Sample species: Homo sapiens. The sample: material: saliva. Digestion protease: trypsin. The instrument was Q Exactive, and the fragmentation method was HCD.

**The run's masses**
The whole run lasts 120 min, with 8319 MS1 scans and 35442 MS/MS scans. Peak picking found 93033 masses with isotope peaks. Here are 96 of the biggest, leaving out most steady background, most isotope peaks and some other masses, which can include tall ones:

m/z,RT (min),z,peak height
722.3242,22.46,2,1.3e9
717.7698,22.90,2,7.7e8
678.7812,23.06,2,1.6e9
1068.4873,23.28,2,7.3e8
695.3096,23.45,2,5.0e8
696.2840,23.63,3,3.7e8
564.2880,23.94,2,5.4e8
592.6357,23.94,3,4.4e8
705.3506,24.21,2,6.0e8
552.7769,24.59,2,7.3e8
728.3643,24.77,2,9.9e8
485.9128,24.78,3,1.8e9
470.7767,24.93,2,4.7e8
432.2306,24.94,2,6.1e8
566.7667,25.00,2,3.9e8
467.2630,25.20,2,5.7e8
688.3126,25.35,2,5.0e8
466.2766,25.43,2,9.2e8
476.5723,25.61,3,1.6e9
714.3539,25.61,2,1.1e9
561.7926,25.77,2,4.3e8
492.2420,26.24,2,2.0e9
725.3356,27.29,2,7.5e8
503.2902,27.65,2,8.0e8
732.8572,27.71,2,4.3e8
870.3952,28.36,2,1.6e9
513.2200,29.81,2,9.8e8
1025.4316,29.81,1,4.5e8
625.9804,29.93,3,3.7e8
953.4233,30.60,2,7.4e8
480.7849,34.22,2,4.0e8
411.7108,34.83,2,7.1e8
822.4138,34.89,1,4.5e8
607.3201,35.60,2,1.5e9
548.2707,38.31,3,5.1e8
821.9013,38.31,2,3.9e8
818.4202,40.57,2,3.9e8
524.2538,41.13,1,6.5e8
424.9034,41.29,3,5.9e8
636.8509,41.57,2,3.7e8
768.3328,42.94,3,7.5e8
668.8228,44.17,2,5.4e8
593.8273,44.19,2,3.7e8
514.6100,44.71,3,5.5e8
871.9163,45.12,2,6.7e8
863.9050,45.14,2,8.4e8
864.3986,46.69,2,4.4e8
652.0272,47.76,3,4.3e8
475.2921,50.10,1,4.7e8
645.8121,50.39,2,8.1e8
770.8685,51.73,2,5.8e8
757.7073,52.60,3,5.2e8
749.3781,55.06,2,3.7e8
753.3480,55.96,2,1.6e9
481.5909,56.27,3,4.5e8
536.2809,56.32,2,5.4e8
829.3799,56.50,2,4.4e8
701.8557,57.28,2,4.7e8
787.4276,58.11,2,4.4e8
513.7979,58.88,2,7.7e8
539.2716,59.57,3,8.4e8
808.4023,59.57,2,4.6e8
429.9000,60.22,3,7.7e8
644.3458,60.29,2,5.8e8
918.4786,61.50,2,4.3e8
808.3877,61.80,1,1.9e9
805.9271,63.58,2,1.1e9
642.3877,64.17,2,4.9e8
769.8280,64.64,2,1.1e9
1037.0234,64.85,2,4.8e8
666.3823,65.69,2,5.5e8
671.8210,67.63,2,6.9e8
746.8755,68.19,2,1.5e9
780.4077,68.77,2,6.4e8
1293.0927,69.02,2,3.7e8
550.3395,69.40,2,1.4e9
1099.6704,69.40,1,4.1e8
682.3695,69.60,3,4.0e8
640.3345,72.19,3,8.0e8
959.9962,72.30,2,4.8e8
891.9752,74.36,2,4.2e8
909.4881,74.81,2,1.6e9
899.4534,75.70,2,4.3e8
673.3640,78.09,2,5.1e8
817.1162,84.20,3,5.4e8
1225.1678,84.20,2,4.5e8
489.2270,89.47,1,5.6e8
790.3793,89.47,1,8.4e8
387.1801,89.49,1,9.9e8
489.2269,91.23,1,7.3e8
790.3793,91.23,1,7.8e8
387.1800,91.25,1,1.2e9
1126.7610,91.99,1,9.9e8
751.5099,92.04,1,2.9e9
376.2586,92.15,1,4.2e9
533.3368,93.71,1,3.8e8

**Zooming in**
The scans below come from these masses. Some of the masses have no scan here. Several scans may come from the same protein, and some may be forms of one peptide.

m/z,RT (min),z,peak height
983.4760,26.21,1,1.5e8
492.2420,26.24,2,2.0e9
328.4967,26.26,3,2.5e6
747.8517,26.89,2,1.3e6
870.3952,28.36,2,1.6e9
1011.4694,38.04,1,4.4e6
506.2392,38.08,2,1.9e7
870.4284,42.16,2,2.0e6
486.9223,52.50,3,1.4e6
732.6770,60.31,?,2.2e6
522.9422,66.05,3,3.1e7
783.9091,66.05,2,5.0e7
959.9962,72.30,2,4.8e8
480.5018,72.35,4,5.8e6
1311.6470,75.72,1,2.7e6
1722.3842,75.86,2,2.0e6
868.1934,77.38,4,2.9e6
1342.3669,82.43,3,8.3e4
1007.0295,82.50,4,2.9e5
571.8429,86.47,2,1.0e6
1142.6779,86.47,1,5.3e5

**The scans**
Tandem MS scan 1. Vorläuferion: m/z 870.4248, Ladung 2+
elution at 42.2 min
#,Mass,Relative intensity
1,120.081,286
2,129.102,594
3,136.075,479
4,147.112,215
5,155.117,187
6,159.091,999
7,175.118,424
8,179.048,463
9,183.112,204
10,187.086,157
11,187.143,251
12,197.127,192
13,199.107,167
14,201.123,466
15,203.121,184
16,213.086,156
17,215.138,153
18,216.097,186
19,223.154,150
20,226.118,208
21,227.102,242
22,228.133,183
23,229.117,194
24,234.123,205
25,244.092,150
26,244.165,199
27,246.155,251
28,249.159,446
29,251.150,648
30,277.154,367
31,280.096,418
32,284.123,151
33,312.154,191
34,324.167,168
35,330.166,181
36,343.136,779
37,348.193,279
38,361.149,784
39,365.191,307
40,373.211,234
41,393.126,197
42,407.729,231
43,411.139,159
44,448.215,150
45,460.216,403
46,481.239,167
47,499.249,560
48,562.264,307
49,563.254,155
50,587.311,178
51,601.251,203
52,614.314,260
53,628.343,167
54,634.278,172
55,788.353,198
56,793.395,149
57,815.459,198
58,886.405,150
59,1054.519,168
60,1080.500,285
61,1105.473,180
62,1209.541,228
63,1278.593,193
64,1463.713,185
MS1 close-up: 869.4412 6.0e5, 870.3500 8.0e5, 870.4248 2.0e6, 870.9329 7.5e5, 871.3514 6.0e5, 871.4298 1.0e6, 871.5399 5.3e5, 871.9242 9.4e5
Call: LHNLNSNWFPEGSKP
Probability: 65%
Close rivals: -
Source protein: Alpha-amylase 1A (AMY1A, P0DUB6), if the peptide is right
Peak labels:
120.08 imm(F)
159.09 imm(W)
223.15 a2
244.17 y2
251.15 b2
284.12 internal PEG
365.19 b3
481.24 b8-H2O++
499.25 y5-H2O
614.31 y6
793.40 b7

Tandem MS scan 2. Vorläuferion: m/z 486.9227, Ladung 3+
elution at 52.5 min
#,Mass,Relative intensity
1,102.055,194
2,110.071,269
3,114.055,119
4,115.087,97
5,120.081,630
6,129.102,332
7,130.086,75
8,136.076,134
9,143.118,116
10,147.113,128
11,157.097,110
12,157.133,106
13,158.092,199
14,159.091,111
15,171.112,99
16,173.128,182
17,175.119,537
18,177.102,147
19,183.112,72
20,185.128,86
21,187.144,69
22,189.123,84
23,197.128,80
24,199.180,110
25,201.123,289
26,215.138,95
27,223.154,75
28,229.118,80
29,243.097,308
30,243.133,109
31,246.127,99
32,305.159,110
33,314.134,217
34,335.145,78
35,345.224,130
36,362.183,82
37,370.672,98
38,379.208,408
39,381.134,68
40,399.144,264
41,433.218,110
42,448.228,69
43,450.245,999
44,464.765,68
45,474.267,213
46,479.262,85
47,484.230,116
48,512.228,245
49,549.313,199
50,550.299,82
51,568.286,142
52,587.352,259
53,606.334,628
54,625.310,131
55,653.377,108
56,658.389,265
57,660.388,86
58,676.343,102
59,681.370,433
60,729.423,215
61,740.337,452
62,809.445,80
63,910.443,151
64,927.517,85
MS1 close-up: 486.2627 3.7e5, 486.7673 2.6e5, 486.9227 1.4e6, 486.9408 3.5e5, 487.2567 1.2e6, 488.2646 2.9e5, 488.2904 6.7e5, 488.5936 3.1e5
Call: M[Oxidation]NHLIDIGVAGFR
Probability: 95%
Close rivals: -
Source protein: Alpha-amylase 1A (AMY1A, P0DUB6) (or a close relative)
Peak labels:
110.07 imm(H)
120.08 imm(F)
129.10 internal GV-CO
143.12 internal IG-CO
157.10 internal GV
158.09 y1-NH3
171.11 internal IG
175.12 y1
201.12 internal ID-CO
229.12 internal ID
305.16 y2-NH3
335.15 b3-CH4SO
362.18 y3-NH3
370.67 b6++
379.21 y3
381.13 b3-H2O
399.14 b3
433.22 y4-NH3
448.23 b4-CH4SO
450.25 y4
474.27 y9++
479.26 internal HLID
484.23 a4
512.23 b4
549.31 y5
606.33 y6
625.31 b5
676.34 b6-CH4SO
740.34 b6
910.44 b8

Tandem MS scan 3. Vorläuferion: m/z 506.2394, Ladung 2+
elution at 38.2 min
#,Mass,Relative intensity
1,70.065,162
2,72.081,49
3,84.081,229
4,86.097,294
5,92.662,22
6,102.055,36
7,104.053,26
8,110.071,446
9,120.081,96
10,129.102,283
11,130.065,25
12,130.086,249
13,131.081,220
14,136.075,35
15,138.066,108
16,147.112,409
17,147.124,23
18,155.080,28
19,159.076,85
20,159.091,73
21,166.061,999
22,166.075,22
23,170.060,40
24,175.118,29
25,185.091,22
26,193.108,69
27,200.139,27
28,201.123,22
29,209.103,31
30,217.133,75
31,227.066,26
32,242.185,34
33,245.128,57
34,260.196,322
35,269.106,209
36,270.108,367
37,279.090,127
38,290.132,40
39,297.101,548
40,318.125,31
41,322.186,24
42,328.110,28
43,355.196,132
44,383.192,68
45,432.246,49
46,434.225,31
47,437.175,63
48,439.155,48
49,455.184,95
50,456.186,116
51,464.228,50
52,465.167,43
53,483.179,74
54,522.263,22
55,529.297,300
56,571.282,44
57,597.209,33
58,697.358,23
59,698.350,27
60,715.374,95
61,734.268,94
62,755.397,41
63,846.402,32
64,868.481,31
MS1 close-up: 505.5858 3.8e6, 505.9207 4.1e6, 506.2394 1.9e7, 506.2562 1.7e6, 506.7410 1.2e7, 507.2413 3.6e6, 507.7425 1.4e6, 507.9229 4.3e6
Call: [Formyl]-HMWPGDIK
Probability: 85%
Close rivals: -
Source protein: Alpha-amylase 1A (AMY1A, P0DUB6) (or a close relative)
Peak labels:
70.07 imm(P)
84.08 imm(K-NH3)
86.10 imm(L/I)
104.05 imm(M)
110.07 imm(H)
129.10 y1-H2O
130.09 y1-NH3
138.07 a1
147.11 y1
155.08 internal PG
159.09 imm(W)
166.06 b1
242.19 y2-H2O
260.20 y2
269.11 a2
270.11 internal PGD
279.09 b2-H2O
290.13 internal MW-CO
297.10 b2
318.13 internal MW
383.19 internal PGDI
432.25 y4
455.18 a3
456.19 internal WPGD
465.17 b3-H2O
483.18 b3
529.30 y5
697.36 y6-H2O
698.35 y6-NH3
715.37 y6
734.27 b6-H2O

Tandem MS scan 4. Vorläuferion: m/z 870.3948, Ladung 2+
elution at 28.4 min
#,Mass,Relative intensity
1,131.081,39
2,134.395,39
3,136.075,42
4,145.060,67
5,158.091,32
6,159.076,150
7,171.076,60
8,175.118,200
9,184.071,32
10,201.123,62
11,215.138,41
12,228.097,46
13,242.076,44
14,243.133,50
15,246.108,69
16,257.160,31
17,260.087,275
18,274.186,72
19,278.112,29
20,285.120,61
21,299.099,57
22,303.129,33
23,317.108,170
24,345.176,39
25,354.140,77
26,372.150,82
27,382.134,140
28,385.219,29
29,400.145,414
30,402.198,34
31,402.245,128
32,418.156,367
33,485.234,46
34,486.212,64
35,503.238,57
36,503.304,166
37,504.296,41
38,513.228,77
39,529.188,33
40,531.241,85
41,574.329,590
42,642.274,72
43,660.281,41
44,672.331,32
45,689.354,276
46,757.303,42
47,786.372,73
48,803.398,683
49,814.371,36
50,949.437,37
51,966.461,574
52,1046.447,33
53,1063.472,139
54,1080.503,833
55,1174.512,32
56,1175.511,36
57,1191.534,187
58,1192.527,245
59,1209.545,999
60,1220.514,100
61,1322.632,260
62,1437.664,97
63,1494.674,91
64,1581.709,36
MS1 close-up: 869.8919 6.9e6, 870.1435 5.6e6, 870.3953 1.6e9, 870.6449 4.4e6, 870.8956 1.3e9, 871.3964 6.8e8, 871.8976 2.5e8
Call: TGSGDIENYNDATQVR
Probability: 99%
Close rivals: -
Source protein: Alpha-amylase 1A (AMY1A, P0DUB6) (or a close relative)
Peak labels:
131.08 a2
136.08 imm(Y)
145.06 internal GS
158.09 y1-NH3
159.08 b2
175.12 y1
215.14 internal IE-CO
228.10 b3-H2O
242.08 internal SGD-H2O
243.13 internal IE
246.11 b3
257.16 y2-NH3
260.09 internal SGD
274.19 y2
278.11 internal NY
285.12 b4-H2O
303.13 b4
317.11 internal GSGD
385.22 y3-NH3
400.15 b5-H2O
402.25 y3
418.16 b5
513.23 b6-H2O
531.24 b6
574.33 y5
642.27 b7-H2O
660.28 b7
672.33 y6-NH3
689.35 y6
757.30 b8-NH3
786.37 y7-NH3
803.40 y7
949.44 y8-NH3
966.46 y8
1063.47 y9-NH3
1080.50 y9
1191.53 y10-H2O
1192.53 y10-NH3
1209.55 y10
1322.63 y11
1437.66 y12
1494.67 y13
1581.71 y14

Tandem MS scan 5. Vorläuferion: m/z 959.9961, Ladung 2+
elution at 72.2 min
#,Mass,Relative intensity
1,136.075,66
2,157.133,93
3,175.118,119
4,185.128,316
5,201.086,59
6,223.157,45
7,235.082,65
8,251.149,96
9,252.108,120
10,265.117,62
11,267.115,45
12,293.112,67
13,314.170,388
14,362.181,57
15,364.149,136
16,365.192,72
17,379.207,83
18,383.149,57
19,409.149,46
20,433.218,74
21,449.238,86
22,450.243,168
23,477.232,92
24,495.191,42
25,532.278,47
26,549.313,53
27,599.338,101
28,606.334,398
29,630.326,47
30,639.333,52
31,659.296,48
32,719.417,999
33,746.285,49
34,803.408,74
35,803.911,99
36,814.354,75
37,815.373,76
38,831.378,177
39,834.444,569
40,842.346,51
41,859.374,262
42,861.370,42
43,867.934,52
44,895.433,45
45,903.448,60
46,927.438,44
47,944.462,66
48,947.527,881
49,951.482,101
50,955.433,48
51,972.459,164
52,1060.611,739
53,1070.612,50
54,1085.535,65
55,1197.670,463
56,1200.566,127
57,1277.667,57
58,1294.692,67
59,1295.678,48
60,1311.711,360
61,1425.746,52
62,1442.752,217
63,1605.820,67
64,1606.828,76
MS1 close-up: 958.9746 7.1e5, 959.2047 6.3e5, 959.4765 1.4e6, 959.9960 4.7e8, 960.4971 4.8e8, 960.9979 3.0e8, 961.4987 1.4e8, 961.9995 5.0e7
Against scan 2, this peptide measures about 460.23 Da heavier. Recurring here: that scan's y1, y3, y4, y5 and y6. Shifted by that mass: scan 2's b3 to 859.37 (b7 here), b4 to 972.46 (b8 here), b5 to 1085.54 (b9 here), b6 to 1200.57 (b10 here).
Call: IAEYMNHLIDIGVAGFR
Probability: 99%
Close rivals: -
Source protein: Alpha-amylase 1A (AMY1A, P0DUB6) (or a close relative)
Peak labels:
136.08 imm(Y)
157.13 a2
175.12 y1
185.13 b2
201.09 internal AE
223.16 internal HL-CO
251.15 internal HL
252.11 internal NH
265.12 internal EY-CO
293.11 internal EY
314.17 b3
362.18 y3-NH3
364.15 internal AEY
365.19 internal NHL
379.21 y3
383.15 internal MNH
433.22 y4-NH3
449.24 a4
450.24 y4
477.23 b4
495.19 internal AEYM
549.31 y5
599.34 y11++
606.33 y6
719.42 y7
803.41 y14++
803.91 y14++ iso1
831.38 a7
834.44 y8
842.35 b7-NH3
859.37 b7
867.93 y15++
903.45 y16++
944.46 a8
947.53 y9
951.48 precursor-NH3++
955.43 b8-NH3
972.46 b8
1060.61 y10
1085.54 b9
1197.67 y11
1200.57 b10
1294.69 y12-NH3
1311.71 y12
1442.75 y13
1605.82 y14
1606.83 y14 iso1

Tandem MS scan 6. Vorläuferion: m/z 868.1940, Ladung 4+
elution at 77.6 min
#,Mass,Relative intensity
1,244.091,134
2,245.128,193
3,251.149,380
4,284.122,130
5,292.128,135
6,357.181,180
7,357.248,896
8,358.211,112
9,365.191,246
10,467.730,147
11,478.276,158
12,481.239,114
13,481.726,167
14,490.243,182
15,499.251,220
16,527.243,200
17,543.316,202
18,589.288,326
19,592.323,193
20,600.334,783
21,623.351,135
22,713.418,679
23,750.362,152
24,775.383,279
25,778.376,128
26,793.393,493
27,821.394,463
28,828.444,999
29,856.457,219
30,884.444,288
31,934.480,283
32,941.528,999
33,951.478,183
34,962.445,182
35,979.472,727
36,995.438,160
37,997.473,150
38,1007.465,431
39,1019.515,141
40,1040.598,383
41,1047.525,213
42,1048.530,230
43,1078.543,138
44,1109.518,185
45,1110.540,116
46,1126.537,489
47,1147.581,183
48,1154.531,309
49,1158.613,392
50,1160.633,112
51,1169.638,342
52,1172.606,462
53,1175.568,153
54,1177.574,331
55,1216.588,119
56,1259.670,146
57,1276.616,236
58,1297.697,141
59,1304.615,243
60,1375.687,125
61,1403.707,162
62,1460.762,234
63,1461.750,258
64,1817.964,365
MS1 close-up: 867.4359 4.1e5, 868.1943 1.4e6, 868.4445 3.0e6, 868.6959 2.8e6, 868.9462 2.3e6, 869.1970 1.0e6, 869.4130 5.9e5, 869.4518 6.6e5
Call: not identified

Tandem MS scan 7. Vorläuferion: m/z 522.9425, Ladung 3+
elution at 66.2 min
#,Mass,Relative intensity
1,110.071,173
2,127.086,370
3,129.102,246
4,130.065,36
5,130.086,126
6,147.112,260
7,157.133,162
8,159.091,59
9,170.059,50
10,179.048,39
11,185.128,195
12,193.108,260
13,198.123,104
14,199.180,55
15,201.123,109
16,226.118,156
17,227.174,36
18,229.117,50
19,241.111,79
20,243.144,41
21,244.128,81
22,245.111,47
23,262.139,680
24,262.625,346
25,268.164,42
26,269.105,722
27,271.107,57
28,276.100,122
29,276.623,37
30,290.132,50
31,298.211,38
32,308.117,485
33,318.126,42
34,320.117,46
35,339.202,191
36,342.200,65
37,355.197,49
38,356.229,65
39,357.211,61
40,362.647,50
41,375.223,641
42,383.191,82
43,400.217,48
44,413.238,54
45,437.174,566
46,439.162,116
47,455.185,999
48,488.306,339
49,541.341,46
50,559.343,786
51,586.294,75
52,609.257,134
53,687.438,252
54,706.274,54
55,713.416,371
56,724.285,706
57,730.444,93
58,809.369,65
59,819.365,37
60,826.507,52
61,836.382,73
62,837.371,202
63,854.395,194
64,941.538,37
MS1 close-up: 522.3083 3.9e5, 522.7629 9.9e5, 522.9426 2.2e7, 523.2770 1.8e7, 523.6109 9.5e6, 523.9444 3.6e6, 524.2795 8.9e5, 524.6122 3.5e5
Call: HMWPGDIK[Carbamyl]AILDK
Probability: 90%
Close rivals: -
Source protein: Alpha-amylase 1A (AMY1A, P0DUB6) (or a close relative)
Peak labels:
110.07 imm(H)
129.10 y1-H2O
130.09 y1-NH3
147.11 y1
157.13 internal AI-CO
159.09 imm(W)
185.13 internal AI
199.18 internal IL-CO
201.12 internal DI-CO
227.17 internal IL
229.12 internal DI
241.11 a2
243.14 internal K[Carbamyl]A
244.13 y2-H2O
245.11 y2-NH3
262.14 y2
269.11 b2
276.62 b4++
290.13 internal MW-CO
298.21 internal AIL
318.13 internal MW
342.20 internal ILD
356.23 internal IK[Carbamyl]A
357.21 y3-H2O
362.65 b6++
375.22 y3
383.19 internal PGDI
400.22 internal DIK[Carbamyl]
413.24 internal AILD
437.17 b3-H2O
455.19 b3
488.31 y4
559.34 y5
609.26 b5
706.27 b6-H2O
713.42 y6-NH3
724.29 b6
730.44 y6
809.37 a7
819.37 b7-H2O
826.51 y7-NH3
837.37 b7

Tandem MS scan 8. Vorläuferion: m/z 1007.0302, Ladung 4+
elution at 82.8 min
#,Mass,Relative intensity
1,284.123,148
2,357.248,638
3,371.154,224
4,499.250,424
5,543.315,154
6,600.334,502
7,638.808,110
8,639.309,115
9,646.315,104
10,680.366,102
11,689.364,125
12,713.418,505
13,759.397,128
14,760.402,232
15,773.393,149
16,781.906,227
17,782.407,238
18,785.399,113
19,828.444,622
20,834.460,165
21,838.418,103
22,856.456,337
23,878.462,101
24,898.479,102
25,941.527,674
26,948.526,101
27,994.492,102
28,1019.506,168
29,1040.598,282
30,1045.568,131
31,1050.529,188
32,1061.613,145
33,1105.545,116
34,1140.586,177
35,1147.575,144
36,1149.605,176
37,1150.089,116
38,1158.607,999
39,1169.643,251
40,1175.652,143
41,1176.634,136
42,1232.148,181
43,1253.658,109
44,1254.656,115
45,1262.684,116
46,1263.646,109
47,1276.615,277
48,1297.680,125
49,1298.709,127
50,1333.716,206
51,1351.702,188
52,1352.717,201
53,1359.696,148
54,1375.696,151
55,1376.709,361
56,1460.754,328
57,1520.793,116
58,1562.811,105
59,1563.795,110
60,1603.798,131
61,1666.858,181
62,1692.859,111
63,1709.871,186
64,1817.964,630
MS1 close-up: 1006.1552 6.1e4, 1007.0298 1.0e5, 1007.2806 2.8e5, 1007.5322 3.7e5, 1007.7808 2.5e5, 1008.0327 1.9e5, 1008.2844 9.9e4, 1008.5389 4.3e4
Call: AILDK[Carbamyl]LHNLNSNWFPEGSKPFIYQEVIDLGGEPIK
Probability: 85%
Close rivals: -
Source protein: Alpha-amylase 1A (AMY1A, P0DUB6)
Peak labels:
284.12 internal PEG
357.25 y3
371.15 internal PEGS
499.25 internal PEGSK
543.32 y5
600.33 y6
713.42 y7
773.39 b13-NH3++
781.91 b13++
782.41 b13++ iso1
828.44 y8
941.53 y9
948.53 b8
1040.60 y10
1045.57 y19++
1061.61 b9
1149.61 y21-H2O++
1150.09 y21-NH3++
1158.61 y21++
1169.64 y11
1175.65 b10
1232.15 y22++
1262.68 b11
1359.70 b12-NH3
1376.71 b12
1460.75 y13
1562.81 b13
1692.86 b14-NH3
1709.87 b14
1817.96 y16

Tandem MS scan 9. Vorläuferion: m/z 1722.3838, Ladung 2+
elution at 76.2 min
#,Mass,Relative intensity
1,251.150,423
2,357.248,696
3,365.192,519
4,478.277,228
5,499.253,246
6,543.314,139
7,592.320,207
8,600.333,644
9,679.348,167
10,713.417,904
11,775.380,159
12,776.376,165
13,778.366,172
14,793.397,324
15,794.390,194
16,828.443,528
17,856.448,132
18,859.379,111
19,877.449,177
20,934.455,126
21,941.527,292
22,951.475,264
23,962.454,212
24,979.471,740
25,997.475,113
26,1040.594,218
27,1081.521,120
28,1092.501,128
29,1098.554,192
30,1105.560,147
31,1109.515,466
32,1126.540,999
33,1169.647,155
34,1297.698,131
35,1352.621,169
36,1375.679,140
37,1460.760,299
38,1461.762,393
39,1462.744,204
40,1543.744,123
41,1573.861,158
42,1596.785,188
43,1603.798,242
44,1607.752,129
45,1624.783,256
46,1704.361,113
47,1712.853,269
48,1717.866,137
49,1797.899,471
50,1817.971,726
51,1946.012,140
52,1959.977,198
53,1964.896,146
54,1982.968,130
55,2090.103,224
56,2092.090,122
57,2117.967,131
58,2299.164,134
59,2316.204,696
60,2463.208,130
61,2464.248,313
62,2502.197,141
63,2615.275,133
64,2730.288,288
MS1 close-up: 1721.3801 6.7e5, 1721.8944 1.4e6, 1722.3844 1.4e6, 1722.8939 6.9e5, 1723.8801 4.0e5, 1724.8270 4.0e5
Call: LHNLNSNWFPEGSKPFIYQEVIDLGGEPIK selected as M+2
Probability: 99%
Close rivals: -
Source protein: Alpha-amylase 1A (AMY1A, P0DUB6)
Peak labels:
251.15 b2
357.25 y3
365.19 b3
478.28 b4
499.25 internal PEGSK
543.31 y5
592.32 b5
600.33 y6
679.35 b6
713.42 y7
775.38 b7-H2O
776.38 b7-H2O iso1
793.40 b7
828.44 y8
941.53 y9
951.48 a8
962.45 b8-NH3
979.47 b8
1040.59 y10
1109.52 b9-NH3
1126.54 b9
1169.65 y11
1297.70 y12
1460.76 y13
1461.76 y13 iso1
1596.79 a14
1607.75 b14-NH3
1624.78 b14
1712.85 precursor-NH3++
1817.97 y16
2090.10 y19
2299.16 y21-NH3
2316.20 y21

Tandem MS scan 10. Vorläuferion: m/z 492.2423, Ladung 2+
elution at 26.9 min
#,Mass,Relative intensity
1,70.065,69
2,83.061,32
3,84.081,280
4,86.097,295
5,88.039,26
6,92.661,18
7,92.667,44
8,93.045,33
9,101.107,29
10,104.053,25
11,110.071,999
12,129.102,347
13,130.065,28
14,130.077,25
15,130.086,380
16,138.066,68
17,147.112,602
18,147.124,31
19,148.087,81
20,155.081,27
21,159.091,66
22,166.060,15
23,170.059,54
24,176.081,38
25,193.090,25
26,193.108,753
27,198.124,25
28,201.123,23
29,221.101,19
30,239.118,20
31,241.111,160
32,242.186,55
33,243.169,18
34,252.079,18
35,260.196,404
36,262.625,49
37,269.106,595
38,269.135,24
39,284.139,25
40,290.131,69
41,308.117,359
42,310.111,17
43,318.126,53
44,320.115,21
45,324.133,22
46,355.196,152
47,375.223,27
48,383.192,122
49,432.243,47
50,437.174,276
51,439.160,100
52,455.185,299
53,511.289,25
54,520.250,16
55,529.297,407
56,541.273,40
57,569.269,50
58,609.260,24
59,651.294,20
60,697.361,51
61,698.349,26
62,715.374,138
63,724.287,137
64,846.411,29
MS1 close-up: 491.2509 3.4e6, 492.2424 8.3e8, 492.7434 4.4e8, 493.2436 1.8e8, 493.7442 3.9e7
Relative to scan 3, the neutral mass is about 27.99 Da lighter. Recurring here: scan 3's y1, y2, y4, y5 and y6. Moved by the same mass: scan 3's b2 to 269.11, b3 to 455.19.
Call: HMWPGDIK
Probability: 99%
Close rivals: -
Source protein: Alpha-amylase 1A (AMY1A, P0DUB6) (or a close relative)
Peak labels:
70.07 imm(P)
84.08 imm(K-NH3)
86.10 imm(L/I)
88.04 imm(D)
101.11 imm(K)
104.05 imm(M)
110.07 imm(H)
129.10 y1-H2O
130.09 y1-NH3
147.11 y1
155.08 internal PG
159.09 imm(W)
241.11 a2
242.19 y2-H2O
243.17 y2-NH3
260.20 y2
269.11 b2
284.14 internal WP
290.13 internal MW-CO
318.13 internal MW
375.22 y3
383.19 internal PGDI
432.24 y4
437.17 b3-H2O
455.19 b3
511.29 y5-H2O
529.30 y5
609.26 b5
697.36 y6-H2O
698.35 y6-NH3
715.37 y6
724.29 b6
846.41 y7

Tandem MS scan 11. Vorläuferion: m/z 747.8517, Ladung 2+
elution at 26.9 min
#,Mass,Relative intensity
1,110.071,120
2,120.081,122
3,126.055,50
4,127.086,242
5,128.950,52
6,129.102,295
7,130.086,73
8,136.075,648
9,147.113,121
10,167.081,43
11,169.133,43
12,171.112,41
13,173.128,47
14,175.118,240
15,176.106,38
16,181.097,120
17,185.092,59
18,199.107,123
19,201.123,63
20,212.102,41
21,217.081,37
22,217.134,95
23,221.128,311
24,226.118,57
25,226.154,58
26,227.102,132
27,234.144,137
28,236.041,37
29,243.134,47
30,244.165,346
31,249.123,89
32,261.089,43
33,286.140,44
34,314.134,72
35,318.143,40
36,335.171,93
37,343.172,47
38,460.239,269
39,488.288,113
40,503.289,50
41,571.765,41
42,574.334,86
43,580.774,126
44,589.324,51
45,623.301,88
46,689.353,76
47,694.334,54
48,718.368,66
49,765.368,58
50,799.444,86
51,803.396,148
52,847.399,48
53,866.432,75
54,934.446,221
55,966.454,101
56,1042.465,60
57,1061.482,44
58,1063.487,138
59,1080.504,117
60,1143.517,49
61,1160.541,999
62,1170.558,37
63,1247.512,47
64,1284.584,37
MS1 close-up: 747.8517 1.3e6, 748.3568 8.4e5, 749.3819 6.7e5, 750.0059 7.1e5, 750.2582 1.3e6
Relative to scan 4, this peptide measures about 245.09 Da lighter. The peaks in common include that scan's y1, y5, y6, y7, y8 and y9.
Call: GDIENYNDATQVR
Probability: 90%
Close rivals: -
Source protein: Alpha-amylase 1A (AMY1A, P0DUB6) (or a close relative)
Peak labels:
136.08 imm(Y)
175.12 y1
286.14 b3
503.29 y4
574.33 y5
689.35 y6
803.40 y7
966.45 y8
1063.49 y9-NH3
1080.50 y9

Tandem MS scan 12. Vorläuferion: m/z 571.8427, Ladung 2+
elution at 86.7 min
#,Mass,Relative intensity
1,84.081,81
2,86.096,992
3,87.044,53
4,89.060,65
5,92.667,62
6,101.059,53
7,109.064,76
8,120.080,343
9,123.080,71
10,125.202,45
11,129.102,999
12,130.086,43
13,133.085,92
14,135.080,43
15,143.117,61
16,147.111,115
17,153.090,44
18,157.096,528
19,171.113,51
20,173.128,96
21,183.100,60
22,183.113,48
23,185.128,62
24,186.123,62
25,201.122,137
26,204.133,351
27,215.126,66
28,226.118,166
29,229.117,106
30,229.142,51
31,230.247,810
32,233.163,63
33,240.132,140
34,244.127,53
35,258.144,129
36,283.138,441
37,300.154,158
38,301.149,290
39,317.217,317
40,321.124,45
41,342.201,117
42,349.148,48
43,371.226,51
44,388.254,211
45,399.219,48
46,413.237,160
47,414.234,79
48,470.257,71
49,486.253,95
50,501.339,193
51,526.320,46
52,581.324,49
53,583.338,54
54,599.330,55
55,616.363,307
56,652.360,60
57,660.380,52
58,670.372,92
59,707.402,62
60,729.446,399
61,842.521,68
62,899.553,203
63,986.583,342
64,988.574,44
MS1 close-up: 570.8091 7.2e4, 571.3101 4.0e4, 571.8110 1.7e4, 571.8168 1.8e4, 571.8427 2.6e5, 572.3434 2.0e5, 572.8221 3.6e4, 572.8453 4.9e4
Call: [Carbamyl]-LSGLLDLALGK
Probability: 90%
Close rivals: -
Source protein: Alpha-amylase 1A (AMY1A, P0DUB6)
Peak labels:
84.08 imm(K-NH3)
86.10 imm(L/I)
129.10 a1
130.09 y1-NH3
143.12 internal GL-CO
147.11 y1
157.10 b1
171.11 internal GL
185.13 internal LA
186.12 y2-H2O
201.12 internal LD-CO
204.13 y2
226.12 b2-H2O
229.12 internal LD
240.13 internal SGL-H2O
244.13 b2
258.14 internal SGL
283.14 b3-H2O
300.15 internal DLA
301.15 b3
317.22 y3
342.20 internal LLD
371.23 y4-NH3
388.25 y4
399.22 internal GLLD
413.24 internal LDLA
414.23 b4
501.34 y5
616.36 y6
729.45 y7
899.55 y9
986.58 y10

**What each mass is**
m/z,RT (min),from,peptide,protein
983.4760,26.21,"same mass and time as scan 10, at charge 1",HMWPGDIK,AMY1A (or a close relative)
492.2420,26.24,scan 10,HMWPGDIK,AMY1A (or a close relative)
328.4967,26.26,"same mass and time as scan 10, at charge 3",HMWPGDIK,AMY1A (or a close relative)
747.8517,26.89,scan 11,GDIENYNDATQVR,AMY1A (or a close relative)
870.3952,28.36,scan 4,TGSGDIENYNDATQVR,AMY1A (or a close relative)
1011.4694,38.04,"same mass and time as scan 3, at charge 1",[Formyl]-HMWPGDIK,AMY1A (or a close relative)
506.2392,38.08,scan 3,[Formyl]-HMWPGDIK,AMY1A (or a close relative)
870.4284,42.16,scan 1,LHNLNSNWFPEGSKP (uncertain),"AMY1A, if the peptide is right"
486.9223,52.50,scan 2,M[Oxidation]NHLIDIGVAGFR,AMY1A (or a close relative)
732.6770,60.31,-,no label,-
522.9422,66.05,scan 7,HMWPGDIK[Carbamyl]AILDK,AMY1A (or a close relative)
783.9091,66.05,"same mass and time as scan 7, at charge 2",HMWPGDIK[Carbamyl]AILDK,AMY1A (or a close relative)
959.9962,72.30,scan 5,IAEYMNHLIDIGVAGFR,AMY1A (or a close relative)
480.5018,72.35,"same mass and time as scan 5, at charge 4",IAEYMNHLIDIGVAGFR,AMY1A (or a close relative)
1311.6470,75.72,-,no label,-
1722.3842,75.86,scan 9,LHNLNSNWFPEGSKPFIYQEVIDLGGEPIK selected as M+2,AMY1A
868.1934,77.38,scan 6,no label,-
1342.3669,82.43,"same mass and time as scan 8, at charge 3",AILDK[Carbamyl]LHNLNSNWFPEGSKPFIYQEVIDLGGEPIK,AMY1A
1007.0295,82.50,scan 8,AILDK[Carbamyl]LHNLNSNWFPEGSKPFIYQEVIDLGGEPIK,AMY1A
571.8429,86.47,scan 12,[Carbamyl]-LSGLLDLALGK,AMY1A
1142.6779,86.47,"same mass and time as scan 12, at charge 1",[Carbamyl]-LSGLLDLALGK,AMY1A

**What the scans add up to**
- Scans 2, 3, 4, 5, 7, 8, 9, 10, 11 and 12: 9 peptides of Alpha-amylase 1A (AMY1A, P0DUB6). These scans cover residues 158-173, 177-187, 194-210 and 216-258 of its 511 residues. 6 of the peptides could also come from a close relative. Scan 1 may belong here too.